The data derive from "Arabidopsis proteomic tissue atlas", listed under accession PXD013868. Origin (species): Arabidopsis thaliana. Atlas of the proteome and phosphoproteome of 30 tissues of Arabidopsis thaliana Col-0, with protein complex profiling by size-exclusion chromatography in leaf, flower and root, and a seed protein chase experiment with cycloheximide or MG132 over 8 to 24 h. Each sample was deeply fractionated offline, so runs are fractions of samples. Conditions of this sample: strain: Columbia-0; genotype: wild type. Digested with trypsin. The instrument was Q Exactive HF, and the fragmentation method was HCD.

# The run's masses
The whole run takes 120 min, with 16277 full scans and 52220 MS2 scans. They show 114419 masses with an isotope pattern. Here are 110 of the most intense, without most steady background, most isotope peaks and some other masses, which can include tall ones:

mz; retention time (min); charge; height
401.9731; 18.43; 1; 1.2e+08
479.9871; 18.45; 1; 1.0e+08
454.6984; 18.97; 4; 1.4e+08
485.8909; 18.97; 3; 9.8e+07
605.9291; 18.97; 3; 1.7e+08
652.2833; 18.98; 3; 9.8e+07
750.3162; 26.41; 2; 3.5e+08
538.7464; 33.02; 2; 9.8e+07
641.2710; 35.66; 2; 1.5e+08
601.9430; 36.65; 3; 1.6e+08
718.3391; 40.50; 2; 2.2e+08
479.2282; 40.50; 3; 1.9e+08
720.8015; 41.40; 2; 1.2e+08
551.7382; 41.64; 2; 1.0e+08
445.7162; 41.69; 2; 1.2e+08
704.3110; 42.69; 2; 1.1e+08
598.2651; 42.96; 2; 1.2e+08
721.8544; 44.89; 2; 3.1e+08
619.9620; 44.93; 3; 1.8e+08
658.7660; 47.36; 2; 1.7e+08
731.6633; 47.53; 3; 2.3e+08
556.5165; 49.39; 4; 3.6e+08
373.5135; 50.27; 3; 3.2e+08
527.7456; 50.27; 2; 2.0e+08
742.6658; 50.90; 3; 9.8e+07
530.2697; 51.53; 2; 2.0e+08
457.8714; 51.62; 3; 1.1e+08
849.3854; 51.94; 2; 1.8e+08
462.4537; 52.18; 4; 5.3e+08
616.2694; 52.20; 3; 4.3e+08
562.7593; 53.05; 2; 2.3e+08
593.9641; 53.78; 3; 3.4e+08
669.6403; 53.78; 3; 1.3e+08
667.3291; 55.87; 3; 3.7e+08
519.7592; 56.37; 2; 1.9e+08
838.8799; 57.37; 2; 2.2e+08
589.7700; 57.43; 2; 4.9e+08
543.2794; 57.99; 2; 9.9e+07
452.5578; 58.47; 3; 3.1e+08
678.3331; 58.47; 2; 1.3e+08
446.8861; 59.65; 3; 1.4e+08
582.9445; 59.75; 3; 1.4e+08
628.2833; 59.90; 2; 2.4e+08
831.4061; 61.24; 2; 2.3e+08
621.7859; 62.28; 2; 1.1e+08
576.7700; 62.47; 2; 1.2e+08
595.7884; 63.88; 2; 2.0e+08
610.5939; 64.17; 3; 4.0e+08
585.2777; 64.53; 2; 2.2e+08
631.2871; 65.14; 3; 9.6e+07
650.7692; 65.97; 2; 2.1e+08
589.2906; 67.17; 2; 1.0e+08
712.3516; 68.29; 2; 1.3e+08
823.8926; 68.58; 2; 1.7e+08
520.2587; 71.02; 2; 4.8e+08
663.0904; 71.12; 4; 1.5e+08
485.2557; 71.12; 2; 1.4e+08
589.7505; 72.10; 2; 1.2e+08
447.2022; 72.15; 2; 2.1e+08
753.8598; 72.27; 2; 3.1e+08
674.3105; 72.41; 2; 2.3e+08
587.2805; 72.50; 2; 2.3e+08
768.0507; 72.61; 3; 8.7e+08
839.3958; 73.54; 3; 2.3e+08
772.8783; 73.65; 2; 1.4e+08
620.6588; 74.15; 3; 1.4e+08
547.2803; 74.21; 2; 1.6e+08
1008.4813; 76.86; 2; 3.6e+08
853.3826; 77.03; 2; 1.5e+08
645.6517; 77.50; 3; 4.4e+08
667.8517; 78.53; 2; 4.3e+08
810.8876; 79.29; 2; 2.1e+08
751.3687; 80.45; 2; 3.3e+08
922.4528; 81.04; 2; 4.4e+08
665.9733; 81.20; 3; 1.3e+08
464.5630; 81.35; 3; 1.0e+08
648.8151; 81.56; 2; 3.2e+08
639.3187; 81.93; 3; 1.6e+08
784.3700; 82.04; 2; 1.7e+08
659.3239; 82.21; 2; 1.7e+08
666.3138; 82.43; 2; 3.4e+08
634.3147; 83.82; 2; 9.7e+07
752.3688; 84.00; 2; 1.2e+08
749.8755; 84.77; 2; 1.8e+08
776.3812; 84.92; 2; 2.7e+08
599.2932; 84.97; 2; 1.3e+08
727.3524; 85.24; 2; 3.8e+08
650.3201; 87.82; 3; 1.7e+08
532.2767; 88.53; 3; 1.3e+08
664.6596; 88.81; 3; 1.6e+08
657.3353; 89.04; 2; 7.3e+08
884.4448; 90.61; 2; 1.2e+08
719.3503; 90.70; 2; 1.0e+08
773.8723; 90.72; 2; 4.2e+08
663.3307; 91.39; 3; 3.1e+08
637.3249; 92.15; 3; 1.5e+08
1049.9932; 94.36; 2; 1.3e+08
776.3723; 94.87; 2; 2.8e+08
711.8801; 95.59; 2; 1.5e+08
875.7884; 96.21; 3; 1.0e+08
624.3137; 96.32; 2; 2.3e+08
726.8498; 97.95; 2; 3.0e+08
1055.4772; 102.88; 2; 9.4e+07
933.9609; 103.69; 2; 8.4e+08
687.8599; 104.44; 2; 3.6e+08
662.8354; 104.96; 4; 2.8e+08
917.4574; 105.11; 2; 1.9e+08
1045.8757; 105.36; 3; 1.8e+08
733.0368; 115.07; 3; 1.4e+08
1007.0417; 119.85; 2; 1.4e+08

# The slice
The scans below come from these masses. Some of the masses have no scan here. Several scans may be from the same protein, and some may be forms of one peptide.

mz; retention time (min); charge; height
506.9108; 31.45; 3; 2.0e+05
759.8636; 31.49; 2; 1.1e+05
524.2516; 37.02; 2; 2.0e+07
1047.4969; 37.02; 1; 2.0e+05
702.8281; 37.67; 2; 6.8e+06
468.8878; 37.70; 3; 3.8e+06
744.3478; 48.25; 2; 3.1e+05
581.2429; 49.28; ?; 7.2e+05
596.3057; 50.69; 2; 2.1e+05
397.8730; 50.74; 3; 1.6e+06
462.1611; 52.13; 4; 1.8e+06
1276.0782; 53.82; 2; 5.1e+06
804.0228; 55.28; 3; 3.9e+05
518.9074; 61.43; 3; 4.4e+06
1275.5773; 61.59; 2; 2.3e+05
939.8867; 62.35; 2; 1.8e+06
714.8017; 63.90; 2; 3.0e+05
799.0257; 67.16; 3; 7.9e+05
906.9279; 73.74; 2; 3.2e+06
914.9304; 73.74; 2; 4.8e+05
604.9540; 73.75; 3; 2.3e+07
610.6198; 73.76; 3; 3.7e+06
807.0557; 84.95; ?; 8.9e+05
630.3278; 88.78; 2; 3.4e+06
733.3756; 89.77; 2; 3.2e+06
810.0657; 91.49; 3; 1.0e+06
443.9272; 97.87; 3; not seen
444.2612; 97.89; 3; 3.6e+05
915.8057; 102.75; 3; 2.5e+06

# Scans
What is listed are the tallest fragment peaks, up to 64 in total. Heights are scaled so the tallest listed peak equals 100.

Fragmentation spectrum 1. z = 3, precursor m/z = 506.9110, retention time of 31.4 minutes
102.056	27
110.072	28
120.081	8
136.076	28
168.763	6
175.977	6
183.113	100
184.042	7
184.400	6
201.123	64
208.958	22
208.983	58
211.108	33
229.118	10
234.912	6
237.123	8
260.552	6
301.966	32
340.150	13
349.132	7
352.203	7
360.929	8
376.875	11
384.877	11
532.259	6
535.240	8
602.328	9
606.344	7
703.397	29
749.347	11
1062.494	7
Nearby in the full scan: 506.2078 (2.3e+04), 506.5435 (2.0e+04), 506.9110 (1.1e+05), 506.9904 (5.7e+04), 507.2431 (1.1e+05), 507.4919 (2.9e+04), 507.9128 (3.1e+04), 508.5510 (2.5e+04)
Peak labels:
606.344: y5
703.397: y6 +P
352.203: y6^2
1062.494: y9 +EDD
229.118: b2 +EV
211.108: b2-H2O
340.150: b3-H2O
102.056: a1
201.123: a2
Shortlist: {"EVEVEDDPTETKK": "probable, 90%"}

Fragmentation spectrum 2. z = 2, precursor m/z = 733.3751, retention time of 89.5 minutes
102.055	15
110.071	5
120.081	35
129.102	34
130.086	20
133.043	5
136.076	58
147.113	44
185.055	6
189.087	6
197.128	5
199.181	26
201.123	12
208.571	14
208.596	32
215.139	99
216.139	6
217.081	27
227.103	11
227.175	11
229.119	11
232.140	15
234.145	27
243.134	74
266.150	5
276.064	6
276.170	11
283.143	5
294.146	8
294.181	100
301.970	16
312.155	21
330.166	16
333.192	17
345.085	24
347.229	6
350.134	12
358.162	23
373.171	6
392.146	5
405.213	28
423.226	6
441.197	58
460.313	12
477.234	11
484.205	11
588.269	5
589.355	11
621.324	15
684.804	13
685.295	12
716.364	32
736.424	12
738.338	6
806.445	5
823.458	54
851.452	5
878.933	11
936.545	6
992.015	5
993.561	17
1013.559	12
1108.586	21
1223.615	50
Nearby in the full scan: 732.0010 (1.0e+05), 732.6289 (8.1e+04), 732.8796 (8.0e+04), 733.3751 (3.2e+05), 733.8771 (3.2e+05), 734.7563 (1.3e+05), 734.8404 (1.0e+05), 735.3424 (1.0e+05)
Peak labels:
147.113: y1 +K
234.145: y2 +S
347.229: y3 +I
460.313: y4 +L
589.355: y5 +E
736.424: y6 +F
823.458: y7 +S
936.545: y8 +I
993.561: y9 +G
1108.586: y10 +N[+0.9840]
1223.615: y11 +D
243.134: b2 +LE
358.162: b3 +D
129.102: y1-H2O
130.086: y1-NH3
215.139: a2
330.166: a3
199.181: internal LI-CO
201.123: internal IS
227.175: internal LI
373.171: internal N[+0.9840]GIS
405.213: internal GISF
477.234: internal ISFE
102.055: Imm-E
120.081: Imm-F
Shortlist: {"LEDN[+0.9840]GISFELISK": "secure, 99%"}

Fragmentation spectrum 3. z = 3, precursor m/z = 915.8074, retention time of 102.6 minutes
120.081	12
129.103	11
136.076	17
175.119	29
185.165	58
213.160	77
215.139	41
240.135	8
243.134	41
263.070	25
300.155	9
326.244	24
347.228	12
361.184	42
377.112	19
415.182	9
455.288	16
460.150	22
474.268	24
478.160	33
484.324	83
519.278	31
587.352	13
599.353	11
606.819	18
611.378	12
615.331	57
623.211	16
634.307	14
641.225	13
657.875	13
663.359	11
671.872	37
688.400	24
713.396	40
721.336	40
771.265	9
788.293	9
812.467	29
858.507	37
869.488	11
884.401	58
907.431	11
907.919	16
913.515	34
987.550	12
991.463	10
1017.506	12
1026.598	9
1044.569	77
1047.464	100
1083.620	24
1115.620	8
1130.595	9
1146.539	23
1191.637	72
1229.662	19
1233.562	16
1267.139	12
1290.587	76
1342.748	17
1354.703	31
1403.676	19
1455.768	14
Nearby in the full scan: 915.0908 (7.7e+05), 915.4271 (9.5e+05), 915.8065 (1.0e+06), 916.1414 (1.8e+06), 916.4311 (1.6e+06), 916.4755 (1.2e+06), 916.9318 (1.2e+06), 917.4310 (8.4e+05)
Peak labels:
347.228: y3 +TVK
519.278: y5 +GD
634.307: y6 +D
721.336: y7 +S
884.401: y8 +Y
1047.464: y9 +Y
1146.539: y10 +V
1233.562: y11 +S
1290.587: y12 +G
1403.676: y13 +I
1267.139: y23^2
213.160: b2 +IV
326.244: b3 +L
455.288: b4 +E
611.378: b6 +GV
1115.620: b10
1229.662: b11 +N
615.331: b11^2
1342.748: b12 +L
671.872: b12^2
129.103: y1-H2O
606.819: b11-NH3^2
663.359: b12-NH3^2
185.165: a2
215.139: internal LE-CO
243.134: internal LE
300.155: internal LEG
120.081: Imm-F
136.076: Imm-Y
Shortlist: {"IVLEGVDKFNNLIGSVYYSDGDTVK": "secure, 99%"}
Apparently also in the isolation window: M[+15.9949]DNTYFGEGLTLLGER, 2+, precursor 916.42. Ions: y1 175.119, b2 263.070, y3 361.184, b3 377.112, y4 474.268, b4 478.160, y5 587.352, b5 641.225, y6 688.400, b6 788.293, y8 858.507, y9 987.550, y10 1044.569, y11 1191.637, y12 1354.703

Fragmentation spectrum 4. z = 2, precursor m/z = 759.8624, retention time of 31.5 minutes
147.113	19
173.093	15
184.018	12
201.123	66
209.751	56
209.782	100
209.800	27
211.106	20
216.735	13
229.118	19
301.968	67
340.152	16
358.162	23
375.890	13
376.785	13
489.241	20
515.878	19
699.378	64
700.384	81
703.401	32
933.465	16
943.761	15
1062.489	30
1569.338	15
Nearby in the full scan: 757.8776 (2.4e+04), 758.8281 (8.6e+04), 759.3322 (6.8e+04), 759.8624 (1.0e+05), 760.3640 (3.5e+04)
Same neutral mass as scan 1, in a different charge state and at about the same time. Shared peaks include scan 1's b2, y6 and y9.
Peak labels:
147.113: y1 +K
703.401: y6
933.465: y8 +DD
1062.489: y9 +E
229.118: b2 +EV
358.162: b3 +E
211.106: b2-H2O
340.152: b3-H2O
201.123: a2
Shortlist: {"EVEVEDDPTETKK": "secure, 99%"}

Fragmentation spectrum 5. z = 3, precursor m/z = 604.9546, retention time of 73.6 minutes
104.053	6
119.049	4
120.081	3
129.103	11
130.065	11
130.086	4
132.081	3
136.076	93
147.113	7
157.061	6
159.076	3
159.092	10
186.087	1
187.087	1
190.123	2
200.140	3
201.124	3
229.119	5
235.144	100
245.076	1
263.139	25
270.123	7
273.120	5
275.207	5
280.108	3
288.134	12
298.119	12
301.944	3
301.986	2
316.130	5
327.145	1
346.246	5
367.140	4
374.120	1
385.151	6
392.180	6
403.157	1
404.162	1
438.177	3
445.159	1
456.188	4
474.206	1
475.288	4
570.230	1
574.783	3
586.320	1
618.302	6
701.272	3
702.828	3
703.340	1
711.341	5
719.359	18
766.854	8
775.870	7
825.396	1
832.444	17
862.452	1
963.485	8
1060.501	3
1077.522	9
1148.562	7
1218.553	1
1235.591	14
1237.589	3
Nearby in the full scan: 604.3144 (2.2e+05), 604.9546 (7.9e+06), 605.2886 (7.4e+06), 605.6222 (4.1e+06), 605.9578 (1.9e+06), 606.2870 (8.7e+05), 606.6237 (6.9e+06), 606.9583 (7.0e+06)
Peak labels:
147.113: y1 +K
275.207: y2 +K
346.246: y3 +A
475.288: y4 +E
719.359: y6 +DE
832.444: y7 +L
963.485: y8 +M
1077.522: y9 +N
1148.562: y10 +A
574.783: y10^2
1235.591: y11 +S
618.302: y11^2
711.341: y12^2 +W
775.870: y13^2 +E
825.396: y14^2 +V
263.139: b2 +YV
392.180: b3 +E
129.103: y1-H2O
130.086: y1-NH3
586.320: y5-H2O
1060.501: y9-NH3
1218.553: y11-NH3
702.828: y12-NH3^2
766.854: y13-H2O^2
235.144: a2
159.076: internal SA
186.087: internal AN
200.140: internal AK
201.124: internal VE-CO
229.119: internal VE
245.076: internal DE
273.120: internal SAN
288.134: internal EW-CO
298.119: internal EW-H2O
316.130: internal EW
374.120: internal DEE
404.162: internal SANM
445.159: internal DEEA
474.206: internal NMLD
104.053: Imm-M
136.076: Imm-Y
159.092: Imm-W
Shortlist: {"YVEWSANMLDEEAKK": "secure, 99%"}

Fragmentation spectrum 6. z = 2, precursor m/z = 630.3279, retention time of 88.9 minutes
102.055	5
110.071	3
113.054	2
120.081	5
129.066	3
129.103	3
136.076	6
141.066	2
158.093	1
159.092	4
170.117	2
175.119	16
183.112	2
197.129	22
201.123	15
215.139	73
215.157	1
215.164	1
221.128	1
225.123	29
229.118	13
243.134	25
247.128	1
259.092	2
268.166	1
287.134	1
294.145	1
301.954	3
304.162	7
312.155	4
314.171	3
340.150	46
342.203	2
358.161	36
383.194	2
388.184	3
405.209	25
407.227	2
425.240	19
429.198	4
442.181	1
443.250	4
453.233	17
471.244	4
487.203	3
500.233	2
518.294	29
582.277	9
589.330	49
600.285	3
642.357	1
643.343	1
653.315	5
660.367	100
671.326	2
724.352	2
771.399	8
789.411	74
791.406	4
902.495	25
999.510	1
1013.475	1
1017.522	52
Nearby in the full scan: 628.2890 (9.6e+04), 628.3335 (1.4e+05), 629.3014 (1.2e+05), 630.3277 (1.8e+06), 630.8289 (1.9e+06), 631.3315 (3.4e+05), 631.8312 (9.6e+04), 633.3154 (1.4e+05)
Peak labels:
175.119: y1 +R
304.162: y2 +E
405.209: y3 +T
518.294: y4 +L
589.330: y5 +A
660.367: y6 +A
789.411: y7 +E
902.495: y8 +L
1017.522: y9 +D
243.134: b2 +EL
358.161: b3 +D
471.244: b4 +L
600.285: b5 +E
671.326: b6 +A
158.093: y1-NH3
287.134: y2-NH3
388.184: y3-NH3
642.357: y6-H2O
643.343: y6-NH3
771.399: y7-H2O
999.510: y9-H2O
225.123: b2-H2O
340.150: b3-H2O
453.233: b4-H2O
582.277: b5-H2O
653.315: b6-H2O
724.352: b7-H2O
102.055: a1
215.139: a2
443.250: a4
201.123: internal LD-CO
229.118: internal LD
314.171: internal LEA
342.203: internal LDL
429.198: internal DLEA
Shortlist: {"ELDLEAALTER": "secure, 99%"}

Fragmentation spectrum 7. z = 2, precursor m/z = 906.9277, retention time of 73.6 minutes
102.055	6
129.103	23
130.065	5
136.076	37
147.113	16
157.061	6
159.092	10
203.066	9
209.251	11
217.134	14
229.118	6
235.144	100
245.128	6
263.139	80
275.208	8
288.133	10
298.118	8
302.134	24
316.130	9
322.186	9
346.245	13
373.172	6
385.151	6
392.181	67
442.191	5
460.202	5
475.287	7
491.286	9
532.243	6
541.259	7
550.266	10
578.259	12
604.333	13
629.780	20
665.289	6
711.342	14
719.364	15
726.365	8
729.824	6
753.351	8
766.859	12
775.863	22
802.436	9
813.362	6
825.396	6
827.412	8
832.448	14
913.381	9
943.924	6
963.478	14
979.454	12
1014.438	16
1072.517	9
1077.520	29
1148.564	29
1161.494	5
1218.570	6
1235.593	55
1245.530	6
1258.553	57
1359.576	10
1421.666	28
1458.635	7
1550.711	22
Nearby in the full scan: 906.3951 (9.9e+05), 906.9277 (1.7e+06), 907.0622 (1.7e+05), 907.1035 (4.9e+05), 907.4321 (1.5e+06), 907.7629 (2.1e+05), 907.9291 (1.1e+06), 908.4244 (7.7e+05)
The same neutral mass as scan 5, in a different charge state and at about the same time. Recurring here: scan 5's y7, y8, y9, y10, y11, y12^2, y13^2 and y14^2.
Peak labels:
147.113: y1 +K
275.208: y2 +K
346.245: y3 +A
475.287: y4 +E
604.333: y5 +E
719.364: y6 +D
832.448: y7 +L
963.478: y8 +M
1077.520: y9 +N
1148.564: y10 +A
1235.593: y11 +S
1421.666: y12 +W
711.342: y12^2
1550.711: y13 +E
775.863: y13^2
825.396: y14^2 +V
263.139: b2 +YV
392.181: b3 +E
578.259: b4 +W
665.289: b5 +S
129.103: y1-H2O
1218.570: y11-NH3
766.859: y13-H2O^2
245.128: b2-H2O
235.144: a2
550.266: a4
229.118: internal VE
288.133: internal EW-CO
298.118: internal EW-H2O
316.130: internal EW
102.055: Imm-E
136.076: Imm-Y
159.092: Imm-W
Shortlist: {"YVEWSANMLDEEAKK": "secure, 99%"}

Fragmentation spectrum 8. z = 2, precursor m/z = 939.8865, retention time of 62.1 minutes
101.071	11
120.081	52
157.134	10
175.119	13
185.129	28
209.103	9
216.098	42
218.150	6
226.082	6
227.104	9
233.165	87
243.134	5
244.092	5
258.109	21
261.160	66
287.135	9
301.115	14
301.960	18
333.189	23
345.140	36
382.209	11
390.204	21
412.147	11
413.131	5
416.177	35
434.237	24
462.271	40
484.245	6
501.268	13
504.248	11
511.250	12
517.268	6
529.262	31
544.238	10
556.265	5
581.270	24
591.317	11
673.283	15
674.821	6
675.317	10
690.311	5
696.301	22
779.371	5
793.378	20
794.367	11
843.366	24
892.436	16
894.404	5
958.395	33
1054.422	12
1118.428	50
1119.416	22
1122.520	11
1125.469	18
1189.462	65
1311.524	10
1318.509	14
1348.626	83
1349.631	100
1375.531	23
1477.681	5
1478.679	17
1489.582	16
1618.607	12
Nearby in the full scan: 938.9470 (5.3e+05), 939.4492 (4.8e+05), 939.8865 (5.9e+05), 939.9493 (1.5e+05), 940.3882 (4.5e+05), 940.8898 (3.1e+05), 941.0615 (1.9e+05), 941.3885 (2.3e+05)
Peak labels:
175.119: y1 +R
333.189: y3 +GT
434.237: y4 +T
581.270: y5 +M[+15.9949]
696.301: y6 +D
843.366: y7 +F
958.395: y8 +D
1118.428: y9 +C[+57.0215]
1189.462: y10 +A
1318.509: y11 +E
1375.531: y12 +G
1489.582: y13 +N
1618.607: y14 +E
261.160: b2 +FL
390.204: b3 +E
504.248: b4 +N
690.311: b6 +GE
779.371: y7-CH4SO
1054.422: y9-CH4SO
1125.469: y10-CH4SO
1311.524: y12-CH4SO
544.238: b5-NH3
673.283: b6-NH3
233.165: a2
216.098: internal EN-CO
226.082: internal EN-H2O
243.134: internal LE
244.092: internal EN
258.109: internal GEA
301.115: internal ENG
120.081: Imm-F
Shortlist: {"FLENGEAC[+57.0215]DFDM[+15.9949]TGTR": "secure, 99%"}
Apparently also in the isolation window: IASQEPETEVSDEPFAK, 2+, precursor 938.95. Ions: b2 185.129, y2 218.150, y4 462.271, b5 529.262, y5 591.317, y7 793.378, y12 1348.626, y13 1477.681

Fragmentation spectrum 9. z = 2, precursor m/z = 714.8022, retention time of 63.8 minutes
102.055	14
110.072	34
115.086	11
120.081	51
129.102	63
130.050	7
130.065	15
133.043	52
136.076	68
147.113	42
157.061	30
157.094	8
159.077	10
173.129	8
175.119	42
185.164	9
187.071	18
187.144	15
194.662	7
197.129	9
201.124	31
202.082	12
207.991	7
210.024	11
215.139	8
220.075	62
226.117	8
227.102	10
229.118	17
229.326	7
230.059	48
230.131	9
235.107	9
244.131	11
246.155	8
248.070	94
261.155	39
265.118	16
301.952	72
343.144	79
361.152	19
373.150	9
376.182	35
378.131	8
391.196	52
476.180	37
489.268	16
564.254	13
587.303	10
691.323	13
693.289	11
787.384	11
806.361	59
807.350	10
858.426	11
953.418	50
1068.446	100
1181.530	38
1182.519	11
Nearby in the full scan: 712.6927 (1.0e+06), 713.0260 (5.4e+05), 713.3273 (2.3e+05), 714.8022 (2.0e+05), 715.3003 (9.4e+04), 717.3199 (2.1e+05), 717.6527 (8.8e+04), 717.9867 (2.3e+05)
Peak labels:
147.113: y1 +K
261.155: y2 +N
376.182: y3 +D
489.268: y4 +I
691.323: y6 +SD
953.418: y8 +FD
1068.446: y9 +D
1181.530: y10 +I
248.070: b2 +C[+57.0215]S
361.152: b3 +I
476.180: b4 +D
129.102: y1-H2O
244.131: y2-NH3
230.059: b2-H2O
343.144: b3-H2O
133.043: a1
220.075: a2
173.129: internal SI-CO
201.124: internal SI
229.118: internal ID
378.131: internal DFD
120.081: Imm-F
Shortlist: {"C[+57.0215]SIDFDSDIDNK": "secure, 99%"}

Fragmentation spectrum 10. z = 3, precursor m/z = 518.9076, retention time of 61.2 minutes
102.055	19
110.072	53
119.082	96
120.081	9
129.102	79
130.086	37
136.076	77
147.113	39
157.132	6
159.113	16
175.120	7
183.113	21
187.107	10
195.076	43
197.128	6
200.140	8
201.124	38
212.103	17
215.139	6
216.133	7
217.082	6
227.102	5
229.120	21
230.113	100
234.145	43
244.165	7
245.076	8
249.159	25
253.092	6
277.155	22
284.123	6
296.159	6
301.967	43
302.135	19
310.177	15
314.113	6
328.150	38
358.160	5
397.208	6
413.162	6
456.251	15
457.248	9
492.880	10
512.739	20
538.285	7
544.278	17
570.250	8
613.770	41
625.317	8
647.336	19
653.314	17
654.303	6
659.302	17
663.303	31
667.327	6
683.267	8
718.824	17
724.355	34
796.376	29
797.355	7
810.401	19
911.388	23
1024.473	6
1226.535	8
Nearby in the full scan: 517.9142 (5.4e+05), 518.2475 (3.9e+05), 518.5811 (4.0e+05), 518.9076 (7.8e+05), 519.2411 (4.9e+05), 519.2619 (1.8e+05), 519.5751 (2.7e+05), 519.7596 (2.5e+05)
Peak labels:
147.113: y1 +K
234.145: y2 +S
397.208: y3 +Y
544.278: y4 +F
659.302: y5 +D
911.388: y7 +DH
1024.473: y8 +L
512.739: y8^2
570.250: y9^2 +D
1226.535: y10 +S
613.770: y10^2
663.303: y11^2 +V
230.113: b2 +TQ
129.102: y1-H2O
130.086: y1-NH3
216.133: y2-H2O
654.303: y11-H2O^2
718.824: y12-NH3^2
212.103: b2-H2O
159.113: internal VS-CO
187.107: internal VS
201.124: internal DL-CO
229.120: internal DL
253.092: internal DH
284.123: internal VSD-H2O
302.135: internal VSD
110.072: Imm-H
120.081: Imm-F
136.076: Imm-Y
Shortlist: {"TQVSDLDHDFYSK": "secure, 99%"}

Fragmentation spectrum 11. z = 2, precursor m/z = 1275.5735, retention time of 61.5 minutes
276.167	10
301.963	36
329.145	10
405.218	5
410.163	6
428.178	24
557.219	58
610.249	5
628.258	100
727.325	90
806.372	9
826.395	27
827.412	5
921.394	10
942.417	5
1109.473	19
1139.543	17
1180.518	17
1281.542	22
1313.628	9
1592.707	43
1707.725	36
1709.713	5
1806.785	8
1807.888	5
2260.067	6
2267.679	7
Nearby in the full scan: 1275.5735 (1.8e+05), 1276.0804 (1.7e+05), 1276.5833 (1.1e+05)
Peak labels:
276.167: y2 +TR
806.372: y8
921.394: y9 +N[+0.9840]
1109.473: y11 +TS
1180.518: y12 +A
1281.542: y13 +T
1592.707: y16 +PDV
1707.725: y17 +D
1806.785: y18 +V
428.178: b4-NH3
557.219: b5-NH3
628.258: b6-NH3
727.325: b7-NH3
826.395: b8-NH3
329.145: internal QEA
Shortlist: {"QSTQEAVVDPDVTATSN[+0.9840]GDASAETR": "probable, 85%"}

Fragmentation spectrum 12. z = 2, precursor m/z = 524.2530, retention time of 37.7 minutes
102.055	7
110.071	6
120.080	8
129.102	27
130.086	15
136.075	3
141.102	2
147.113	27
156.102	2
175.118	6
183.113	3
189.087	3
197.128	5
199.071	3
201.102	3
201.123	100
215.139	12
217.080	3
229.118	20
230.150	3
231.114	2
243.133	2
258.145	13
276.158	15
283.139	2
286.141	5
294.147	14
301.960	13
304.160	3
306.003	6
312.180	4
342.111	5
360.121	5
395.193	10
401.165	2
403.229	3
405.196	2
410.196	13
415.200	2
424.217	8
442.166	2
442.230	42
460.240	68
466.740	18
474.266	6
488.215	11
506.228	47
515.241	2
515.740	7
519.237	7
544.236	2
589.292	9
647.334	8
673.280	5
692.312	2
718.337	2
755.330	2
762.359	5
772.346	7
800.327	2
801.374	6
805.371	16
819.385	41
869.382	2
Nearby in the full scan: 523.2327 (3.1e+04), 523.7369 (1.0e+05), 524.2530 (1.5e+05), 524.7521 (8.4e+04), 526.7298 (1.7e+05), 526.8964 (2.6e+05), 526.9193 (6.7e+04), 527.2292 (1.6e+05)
Peak labels:
147.113: y1 +K
276.158: y2 +E
405.196: y3 +E
519.237: y4 +N
647.334: y5 +K
762.359: y6 +D
819.385: y7 +G
410.196: y7^2
466.740: y8^2 +L
229.118: b2 +DL
286.141: b3 +G
401.165: b4 +D
772.346: b7 +KNE
129.102: y1-H2O
130.086: y1-NH3
801.374: y7-H2O
755.330: b7-NH3
201.123: a2
258.145: a3
515.241: precursor-H2O^2
515.740: precursor-NH3^2
102.055: Imm-E
Shortlist: {"DLGDKNEEK": "secure, 99%"}

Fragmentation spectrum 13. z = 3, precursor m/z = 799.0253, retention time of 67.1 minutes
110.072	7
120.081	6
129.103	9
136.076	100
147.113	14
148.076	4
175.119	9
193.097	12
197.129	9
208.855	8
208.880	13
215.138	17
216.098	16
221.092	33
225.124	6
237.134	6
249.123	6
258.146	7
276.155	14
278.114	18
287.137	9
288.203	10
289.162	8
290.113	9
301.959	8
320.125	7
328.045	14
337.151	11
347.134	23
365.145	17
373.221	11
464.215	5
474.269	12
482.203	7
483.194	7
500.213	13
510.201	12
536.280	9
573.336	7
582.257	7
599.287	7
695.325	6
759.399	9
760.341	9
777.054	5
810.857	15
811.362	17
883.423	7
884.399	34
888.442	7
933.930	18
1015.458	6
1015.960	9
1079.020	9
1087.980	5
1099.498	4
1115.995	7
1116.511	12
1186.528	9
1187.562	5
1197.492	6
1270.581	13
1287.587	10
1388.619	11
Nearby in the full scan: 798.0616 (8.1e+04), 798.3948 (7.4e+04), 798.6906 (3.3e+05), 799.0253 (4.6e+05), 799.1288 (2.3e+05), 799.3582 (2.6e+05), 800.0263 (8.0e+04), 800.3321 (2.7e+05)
Peak labels:
147.113: y1 +K
276.155: y2 +E
883.423: y7
1099.498: y9 +SE
1186.528: y10 +S
1287.587: y11 +T
1388.619: y12 +T
760.341: y13^2 +M
810.857: y14^2 +T
884.399: y15^2 +F
933.930: y16^2 +V
1015.458: y17^2 +Y
1115.995: y20^2 +GGS
221.092: b2 +YG
278.114: b3 +G
365.145: b4 +S
129.103: y1-H2O
258.146: y2-H2O
347.134: b4-H2O
510.201: b5-H2O
193.097: a2
337.151: a4
249.123: internal FT
110.072: Imm-H
120.081: Imm-F
136.076: Imm-Y
811.362: y14^2 isotope
1015.960: y17^2 isotope
Shortlist: {"YGGSYVFTMTTSSEHEQNVEK with an M+1 precursor": "secure, 99%"}

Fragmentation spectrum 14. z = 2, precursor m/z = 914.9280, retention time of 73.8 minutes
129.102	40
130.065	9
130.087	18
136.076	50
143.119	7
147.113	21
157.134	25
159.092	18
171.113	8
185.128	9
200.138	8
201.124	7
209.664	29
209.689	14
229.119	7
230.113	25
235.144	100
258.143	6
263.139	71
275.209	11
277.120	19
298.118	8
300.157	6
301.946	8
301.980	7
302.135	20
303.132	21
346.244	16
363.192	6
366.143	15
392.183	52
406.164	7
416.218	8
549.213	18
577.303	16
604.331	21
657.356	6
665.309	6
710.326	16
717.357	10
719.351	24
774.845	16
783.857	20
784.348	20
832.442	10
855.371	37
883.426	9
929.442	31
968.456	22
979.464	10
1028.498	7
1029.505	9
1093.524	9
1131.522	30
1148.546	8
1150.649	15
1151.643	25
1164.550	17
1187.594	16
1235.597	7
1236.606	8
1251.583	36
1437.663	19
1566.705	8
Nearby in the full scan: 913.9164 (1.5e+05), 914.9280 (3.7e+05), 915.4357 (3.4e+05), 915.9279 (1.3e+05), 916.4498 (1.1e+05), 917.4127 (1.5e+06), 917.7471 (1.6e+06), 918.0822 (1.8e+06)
Compared with scan 5, this peptide measures about 16.00 Da heavier. Recurring here: scan 5's b2, b3, y1, y2, y3, y6 and y7. Shifted by that mass, divided by the ion's charge: that scan's y8 to 979.464, y9 to 1093.524, y10 to 1164.550, y11 to 1251.583, y13^2 to 783.857.
Peak labels:
147.113: y1 +K
275.209: y2 +K
346.244: y3 +A
604.331: y5 +EE
719.351: y6 +D
832.442: y7 +L
979.464: y8 +M[+15.9949]
1093.524: y9 +N
1164.550: y10 +A
1251.583: y11 +S
1437.663: y12 +W
1566.705: y13 +E
783.857: y13^2
263.139: b2 +YV
392.183: b3 +E
129.102: y1-H2O
130.087: y1-NH3
1187.594: y11-CH4SO
710.326: y12-H2O^2
774.845: y13-H2O^2
235.144: a2
200.138: internal AK
201.124: internal VE-CO
229.119: internal VE
136.076: Imm-Y
159.092: Imm-W
Shortlist: {"YVEWSANM[+15.9949]LDEEAKK": "secure, 99%"}

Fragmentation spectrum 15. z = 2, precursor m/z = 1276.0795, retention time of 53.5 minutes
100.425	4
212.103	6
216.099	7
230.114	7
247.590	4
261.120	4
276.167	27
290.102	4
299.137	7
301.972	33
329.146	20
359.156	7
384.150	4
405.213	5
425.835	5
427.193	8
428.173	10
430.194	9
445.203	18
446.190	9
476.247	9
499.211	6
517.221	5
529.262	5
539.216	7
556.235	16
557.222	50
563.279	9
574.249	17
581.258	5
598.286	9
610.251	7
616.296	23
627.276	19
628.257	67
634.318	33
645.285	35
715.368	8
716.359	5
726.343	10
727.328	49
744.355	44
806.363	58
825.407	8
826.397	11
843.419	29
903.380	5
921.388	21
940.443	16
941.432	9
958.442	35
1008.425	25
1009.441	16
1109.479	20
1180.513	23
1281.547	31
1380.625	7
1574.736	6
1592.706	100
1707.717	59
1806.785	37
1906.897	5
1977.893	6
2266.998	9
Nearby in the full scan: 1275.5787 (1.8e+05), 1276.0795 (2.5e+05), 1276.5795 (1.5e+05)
Peak labels:
276.167: y2 +TR
405.213: y3 +E
476.247: y4 +A
563.279: y5 +S
634.318: y6 +A
806.363: y8 +GD
921.388: y9 +N[+0.9840]
1008.425: y10 +S
1109.479: y11 +T
1180.513: y12 +A
1281.547: y13 +T
1380.625: y14 +V
1592.706: y16 +PD
1707.717: y17 +D
1806.785: y18 +V
216.099: b2 +QS
445.203: b4 +TQ
574.249: b5 +E
645.285: b6 +A
744.355: b7 +V
843.419: b8 +V
958.442: b9 +D
616.296: y6-H2O
903.380: y9-H2O
299.137: b3-H2O
427.193: b4-H2O
428.173: b4-NH3
556.235: b5-H2O
557.222: b5-NH3
627.276: b6-H2O
628.257: b6-NH3
726.343: b7-H2O
727.328: b7-NH3
825.407: b8-H2O
826.397: b8-NH3
940.443: b9-H2O
941.432: b9-NH3
716.359: a7
212.103: internal TQ-H2O
230.114: internal TQ
329.146: internal QEA
359.156: internal TQE
430.194: internal TQEA
446.190: internal STQE
Shortlist: {"QSTQEAVVDPDVTATSN[+0.9840]GDASAETR with an M+1 precursor": "probable, 90%"}

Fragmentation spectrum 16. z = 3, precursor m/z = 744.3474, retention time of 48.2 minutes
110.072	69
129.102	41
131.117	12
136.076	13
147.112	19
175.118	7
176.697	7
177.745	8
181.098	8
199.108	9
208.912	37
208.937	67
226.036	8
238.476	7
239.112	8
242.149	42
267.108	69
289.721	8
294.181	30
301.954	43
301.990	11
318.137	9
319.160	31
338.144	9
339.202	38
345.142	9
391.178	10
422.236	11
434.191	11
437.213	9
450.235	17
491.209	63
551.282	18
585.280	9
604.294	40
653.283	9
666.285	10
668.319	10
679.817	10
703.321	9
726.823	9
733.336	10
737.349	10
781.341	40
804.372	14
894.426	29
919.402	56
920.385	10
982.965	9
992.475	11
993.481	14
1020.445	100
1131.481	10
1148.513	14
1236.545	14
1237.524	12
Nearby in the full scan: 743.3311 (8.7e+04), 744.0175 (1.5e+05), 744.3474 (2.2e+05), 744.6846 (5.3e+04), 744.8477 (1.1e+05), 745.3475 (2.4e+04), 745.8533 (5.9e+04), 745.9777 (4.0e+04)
Peak labels:
147.112: y1 +K
666.285: y5
992.475: y8 +PTK
1236.545: y10 +ED
668.319: y11^2 +V
267.108: b2 +HE
338.144: b3 +A
437.213: b4 +V
653.283: b6 +SE
781.341: b7 +Q
391.178: b7^2
894.426: b8 +L
993.481: b9 +V
129.102: y1-H2O
318.137: b6-H2O^2
239.112: a2
345.142: internal SEQ
110.072: Imm-H
Shortlist: {"HEAVSEQLVEDPTKEETC[+57.0215]K with an M+2 precursor": "secure, 99%"}

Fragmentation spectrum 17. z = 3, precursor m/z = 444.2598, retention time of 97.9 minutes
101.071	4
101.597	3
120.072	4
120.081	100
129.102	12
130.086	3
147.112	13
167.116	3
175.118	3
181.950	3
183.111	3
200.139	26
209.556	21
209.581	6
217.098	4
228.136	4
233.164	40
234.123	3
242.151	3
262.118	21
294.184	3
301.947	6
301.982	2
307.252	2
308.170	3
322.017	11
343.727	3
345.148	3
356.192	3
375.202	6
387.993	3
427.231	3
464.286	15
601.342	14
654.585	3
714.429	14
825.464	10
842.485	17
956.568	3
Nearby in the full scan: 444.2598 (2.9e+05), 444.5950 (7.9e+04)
Peak labels:
147.112: y1 +K
294.184: y2 +F
464.286: y4 +GL
601.342: y5 +H
714.429: y6 +L
842.485: y7 +Q
375.202: b3 +LFN
129.102: y1-H2O
130.086: y1-NH3
825.464: y7-NH3
233.164: a2
200.139: internal NL-CO
228.136: internal NL
234.123: internal FN-CO
242.151: internal LQ
262.118: internal FN
308.170: internal LHG
356.192: internal NLQ
101.071: Imm-Q
120.081: Imm-F
Shortlist: {"LFNLQLHGLFK with an M+1 precursor": "secure, 99%"}

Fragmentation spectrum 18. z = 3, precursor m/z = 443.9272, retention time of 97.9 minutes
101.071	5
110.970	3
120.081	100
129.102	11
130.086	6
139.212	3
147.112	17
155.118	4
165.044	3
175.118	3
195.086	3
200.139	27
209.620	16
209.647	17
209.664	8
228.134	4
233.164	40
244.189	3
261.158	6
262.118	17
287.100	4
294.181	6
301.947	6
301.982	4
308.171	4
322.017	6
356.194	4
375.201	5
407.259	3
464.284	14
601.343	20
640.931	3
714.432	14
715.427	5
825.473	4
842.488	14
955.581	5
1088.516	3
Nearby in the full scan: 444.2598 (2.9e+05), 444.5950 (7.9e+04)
Peak labels:
147.112: y1 +K
294.181: y2 +F
407.259: y3 +L
464.284: y4 +G
601.343: y5 +H
714.432: y6 +L
842.488: y7 +Q
955.581: y8 +L
261.158: b2 +LF
375.201: b3 +N
129.102: y1-H2O
130.086: y1-NH3
825.473: y7-NH3
233.164: a2
195.086: internal HG
200.139: internal NL-CO
228.134: internal NL
262.118: internal FN
308.171: internal LHG
356.194: internal NLQ
101.071: Imm-Q
120.081: Imm-F
Shortlist: {"LFNLQLHGLFK": "secure, 99%"}

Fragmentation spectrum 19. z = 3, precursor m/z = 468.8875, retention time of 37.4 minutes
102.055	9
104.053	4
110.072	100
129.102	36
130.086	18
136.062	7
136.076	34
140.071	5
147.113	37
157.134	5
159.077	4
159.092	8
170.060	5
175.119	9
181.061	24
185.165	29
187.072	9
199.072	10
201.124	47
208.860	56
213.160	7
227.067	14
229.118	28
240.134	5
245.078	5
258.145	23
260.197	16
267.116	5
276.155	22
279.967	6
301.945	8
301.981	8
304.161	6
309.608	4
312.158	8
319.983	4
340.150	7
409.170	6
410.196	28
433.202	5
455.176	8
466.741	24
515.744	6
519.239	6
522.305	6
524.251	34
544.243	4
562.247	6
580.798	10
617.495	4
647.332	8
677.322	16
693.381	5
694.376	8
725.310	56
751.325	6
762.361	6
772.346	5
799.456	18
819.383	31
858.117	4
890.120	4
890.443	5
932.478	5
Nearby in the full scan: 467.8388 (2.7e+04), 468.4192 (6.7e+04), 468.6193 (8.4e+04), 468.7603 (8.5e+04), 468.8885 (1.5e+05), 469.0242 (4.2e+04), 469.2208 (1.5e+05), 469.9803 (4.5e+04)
Relative to scan 12, the neutral mass is about 357.15 Da heavier. The peaks in common include scan 12's y1, y2, y4, y5, y6, y7, y7^2 and y8^2.
Peak labels:
147.113: y1 +K
276.155: y2 +E
519.239: y4 +NE
647.332: y5 +K
762.361: y6 +D
819.383: y7 +G
410.196: y7^2
932.478: y8 +L
466.741: y8^2
524.251: y9^2 +D
580.798: y10^2 +L
245.078: b2 +ED
129.102: y1-H2O
130.086: y1-NH3
258.145: y2-H2O
515.744: y9-NH3^2
227.067: b2-H2O
340.150: b3-H2O
455.176: b4-H2O
102.055: a1
Shortlist: {"EDLDLGDKNEEK": "secure, 99%"}

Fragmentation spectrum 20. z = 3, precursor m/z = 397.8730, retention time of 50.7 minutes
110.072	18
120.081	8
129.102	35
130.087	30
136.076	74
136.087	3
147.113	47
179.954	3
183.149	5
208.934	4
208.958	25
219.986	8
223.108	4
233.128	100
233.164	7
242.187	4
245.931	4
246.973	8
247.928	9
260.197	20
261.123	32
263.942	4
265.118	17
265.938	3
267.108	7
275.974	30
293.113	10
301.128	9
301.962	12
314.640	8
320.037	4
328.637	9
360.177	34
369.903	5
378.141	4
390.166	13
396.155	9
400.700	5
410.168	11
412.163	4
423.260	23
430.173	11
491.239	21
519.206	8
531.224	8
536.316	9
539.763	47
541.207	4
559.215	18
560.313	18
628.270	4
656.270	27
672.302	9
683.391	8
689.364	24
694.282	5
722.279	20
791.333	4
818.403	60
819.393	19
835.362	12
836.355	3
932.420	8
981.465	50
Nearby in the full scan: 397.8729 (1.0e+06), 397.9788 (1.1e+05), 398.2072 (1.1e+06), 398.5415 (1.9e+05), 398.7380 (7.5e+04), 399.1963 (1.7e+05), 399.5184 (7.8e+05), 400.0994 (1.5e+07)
Peak labels:
147.113: y1 +K
260.197: y2 +L
423.260: y3 +Y
560.313: y4 +H
689.364: y5 +E
818.403: y6 +E
981.465: y7 +Y
491.239: y7^2
539.763: y8^2 +P
360.177: y8^3
932.420: b7
129.102: y1-H2O
130.087: y1-NH3
242.187: y2-H2O
400.700: y6-H2O^2
183.149: a2
233.128: internal PY-CO
261.123: internal PY
265.118: internal YE-CO
267.108: internal EH
293.113: internal YE
301.128: internal HY
390.166: internal PYE
412.163: internal EHY-H2O
430.173: internal EHY
519.206: internal PYEE
559.215: internal YEEH
656.270: internal PYEEH
110.072: Imm-H
136.076: Imm-Y
Shortlist: {"IPYEEHYLK": "secure, 99%"}

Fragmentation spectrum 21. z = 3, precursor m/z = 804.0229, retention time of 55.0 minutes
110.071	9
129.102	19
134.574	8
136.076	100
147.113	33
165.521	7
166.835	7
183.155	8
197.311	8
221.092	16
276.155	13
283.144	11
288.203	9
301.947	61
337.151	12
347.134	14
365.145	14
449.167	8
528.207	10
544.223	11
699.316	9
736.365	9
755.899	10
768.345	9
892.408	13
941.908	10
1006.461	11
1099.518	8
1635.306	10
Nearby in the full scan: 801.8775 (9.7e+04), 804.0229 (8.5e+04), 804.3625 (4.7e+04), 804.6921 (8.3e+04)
Peak labels:
147.113: y1 +K
276.155: y2 +E
1099.518: y9
768.345: y13^2
892.408: y15^2 +FT
221.092: b2 +YG
365.145: b4 +GS
528.207: b5 +Y
129.102: y1-H2O
347.134: b4-H2O
337.151: a4
110.071: Imm-H
136.076: Imm-Y
Shortlist: {"YGGSYVFTM[+15.9949]TTSSEHEQNVEK": "probable, 90%"}

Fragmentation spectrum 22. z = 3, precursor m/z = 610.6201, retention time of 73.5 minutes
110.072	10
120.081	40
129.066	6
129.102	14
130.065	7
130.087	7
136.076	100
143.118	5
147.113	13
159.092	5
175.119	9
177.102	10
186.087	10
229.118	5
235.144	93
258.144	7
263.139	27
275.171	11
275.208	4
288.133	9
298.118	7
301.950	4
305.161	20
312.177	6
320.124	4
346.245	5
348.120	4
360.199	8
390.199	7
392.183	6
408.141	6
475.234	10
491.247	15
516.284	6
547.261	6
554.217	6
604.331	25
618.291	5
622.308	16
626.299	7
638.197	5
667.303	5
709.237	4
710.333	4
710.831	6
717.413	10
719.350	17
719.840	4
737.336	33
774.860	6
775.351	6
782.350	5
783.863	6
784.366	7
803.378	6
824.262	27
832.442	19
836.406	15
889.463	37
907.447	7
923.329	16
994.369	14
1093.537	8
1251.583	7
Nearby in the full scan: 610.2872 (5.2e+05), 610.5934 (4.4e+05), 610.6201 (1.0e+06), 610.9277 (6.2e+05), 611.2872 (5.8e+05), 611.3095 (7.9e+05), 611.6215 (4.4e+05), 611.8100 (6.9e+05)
Peak labels:
147.113: y1 +K
275.208: y2 +K
346.245: y3 +A
604.331: y5 +EE
719.350: y6 +D
832.442: y7 +L
547.261: y9^2 +NM[+15.9949]
1251.583: y11 +SA
626.299: y11^2
783.863: y13^2 +EW
263.139: b2 +YV
392.183: b3 +E
129.102: y1-H2O
130.087: y1-NH3
710.333: y12-H2O^2
710.831: y12-NH3^2
774.860: y13-H2O^2
775.351: y13-NH3^2
235.144: a2
186.087: internal AN
229.118: internal VE
136.076: Imm-Y
159.092: Imm-W
784.366: y13^2 isotope
Shortlist: {"YVEWSANM[+15.9949]LDEEAKK with an M+1 precursor": "secure, 99%"}

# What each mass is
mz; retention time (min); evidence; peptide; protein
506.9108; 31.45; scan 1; EVEVEDDPTETKK; HSP90-6
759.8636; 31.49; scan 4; EVEVEDDPTETKK; HSP90-6
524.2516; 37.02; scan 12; DLGDKNEEK; HSP90-6
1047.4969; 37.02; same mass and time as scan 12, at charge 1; DLGDKNEEK; HSP90-6
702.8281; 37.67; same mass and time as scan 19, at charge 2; EDLDLGDKNEEK; HSP90-6
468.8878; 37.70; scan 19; EDLDLGDKNEEK; HSP90-6
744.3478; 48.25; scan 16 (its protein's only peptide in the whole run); HEAVSEQLVEDPTKEETC[+57.0215]K with an M+2 precursor; RECQL2 (rests on one peptide)
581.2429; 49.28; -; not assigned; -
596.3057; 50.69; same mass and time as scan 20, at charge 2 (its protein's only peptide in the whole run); IPYEEHYLK; ICMTB (rests on one peptide)
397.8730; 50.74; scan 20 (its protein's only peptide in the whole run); IPYEEHYLK; ICMTB (rests on one peptide)
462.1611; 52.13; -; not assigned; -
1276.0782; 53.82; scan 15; QSTQEAVVDPDVTATSN[+0.9840]GDASAETR with an M+1 precursor; TSN2
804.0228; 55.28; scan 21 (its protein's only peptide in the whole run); YGGSYVFTM[+15.9949]TTSSEHEQNVEK; ABCA7 (rests on one peptide)
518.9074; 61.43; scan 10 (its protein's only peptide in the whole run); TQVSDLDHDFYSK; PLR3 (rests on one peptide)
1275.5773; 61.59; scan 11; QSTQEAVVDPDVTATSN[+0.9840]GDASAETR; TSN2
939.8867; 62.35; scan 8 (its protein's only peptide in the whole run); FLENGEAC[+57.0215]DFDM[+15.9949]TGTR; CYP89A9 (rests on one peptide)
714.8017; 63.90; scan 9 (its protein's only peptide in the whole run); C[+57.0215]SIDFDSDIDNK; Uncharacterized protein (A0A654F358) (rests on one peptide)
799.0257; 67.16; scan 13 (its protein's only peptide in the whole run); YGGSYVFTMTTSSEHEQNVEK with an M+1 precursor; ABCA7 (rests on one peptide)
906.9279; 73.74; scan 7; YVEWSANMLDEEAKK; TSN2
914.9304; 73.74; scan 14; YVEWSANM[+15.9949]LDEEAKK; TSN2
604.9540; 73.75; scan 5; YVEWSANMLDEEAKK; TSN2
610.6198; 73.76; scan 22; YVEWSANM[+15.9949]LDEEAKK with an M+1 precursor; TSN2
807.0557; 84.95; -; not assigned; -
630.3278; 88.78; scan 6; ELDLEAALTER; PTAC10
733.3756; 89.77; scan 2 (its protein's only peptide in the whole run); LEDN[+0.9840]GISFELISK; At5g39410 (rests on one peptide)
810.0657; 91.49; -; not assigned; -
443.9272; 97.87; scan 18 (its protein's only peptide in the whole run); LFNLQLHGLFK; At3g05180 (rests on one peptide)
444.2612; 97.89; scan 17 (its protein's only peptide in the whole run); LFNLQLHGLFK with an M+1 precursor; At3g05180 (rests on one peptide)
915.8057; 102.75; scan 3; IVLEGVDKFNNLIGSVYYSDGDTVK; TSN2

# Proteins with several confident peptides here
- Scans 1, 4, 12 and 19: 3 peptides of Heat shock protein 90-6, mitochondrial (HSP90-6, F4JFN3). These scans cover residues 314-326 and 613-624 of its 799 residues.
- Scans 3, 5, 7, 11, 14, 15 and 22: 3 peptides of Ribonuclease TUDOR 2 (TSN2, Q9FLT0). These scans cover residues 230-254, 297-321 and 335-349 of its 985 residues.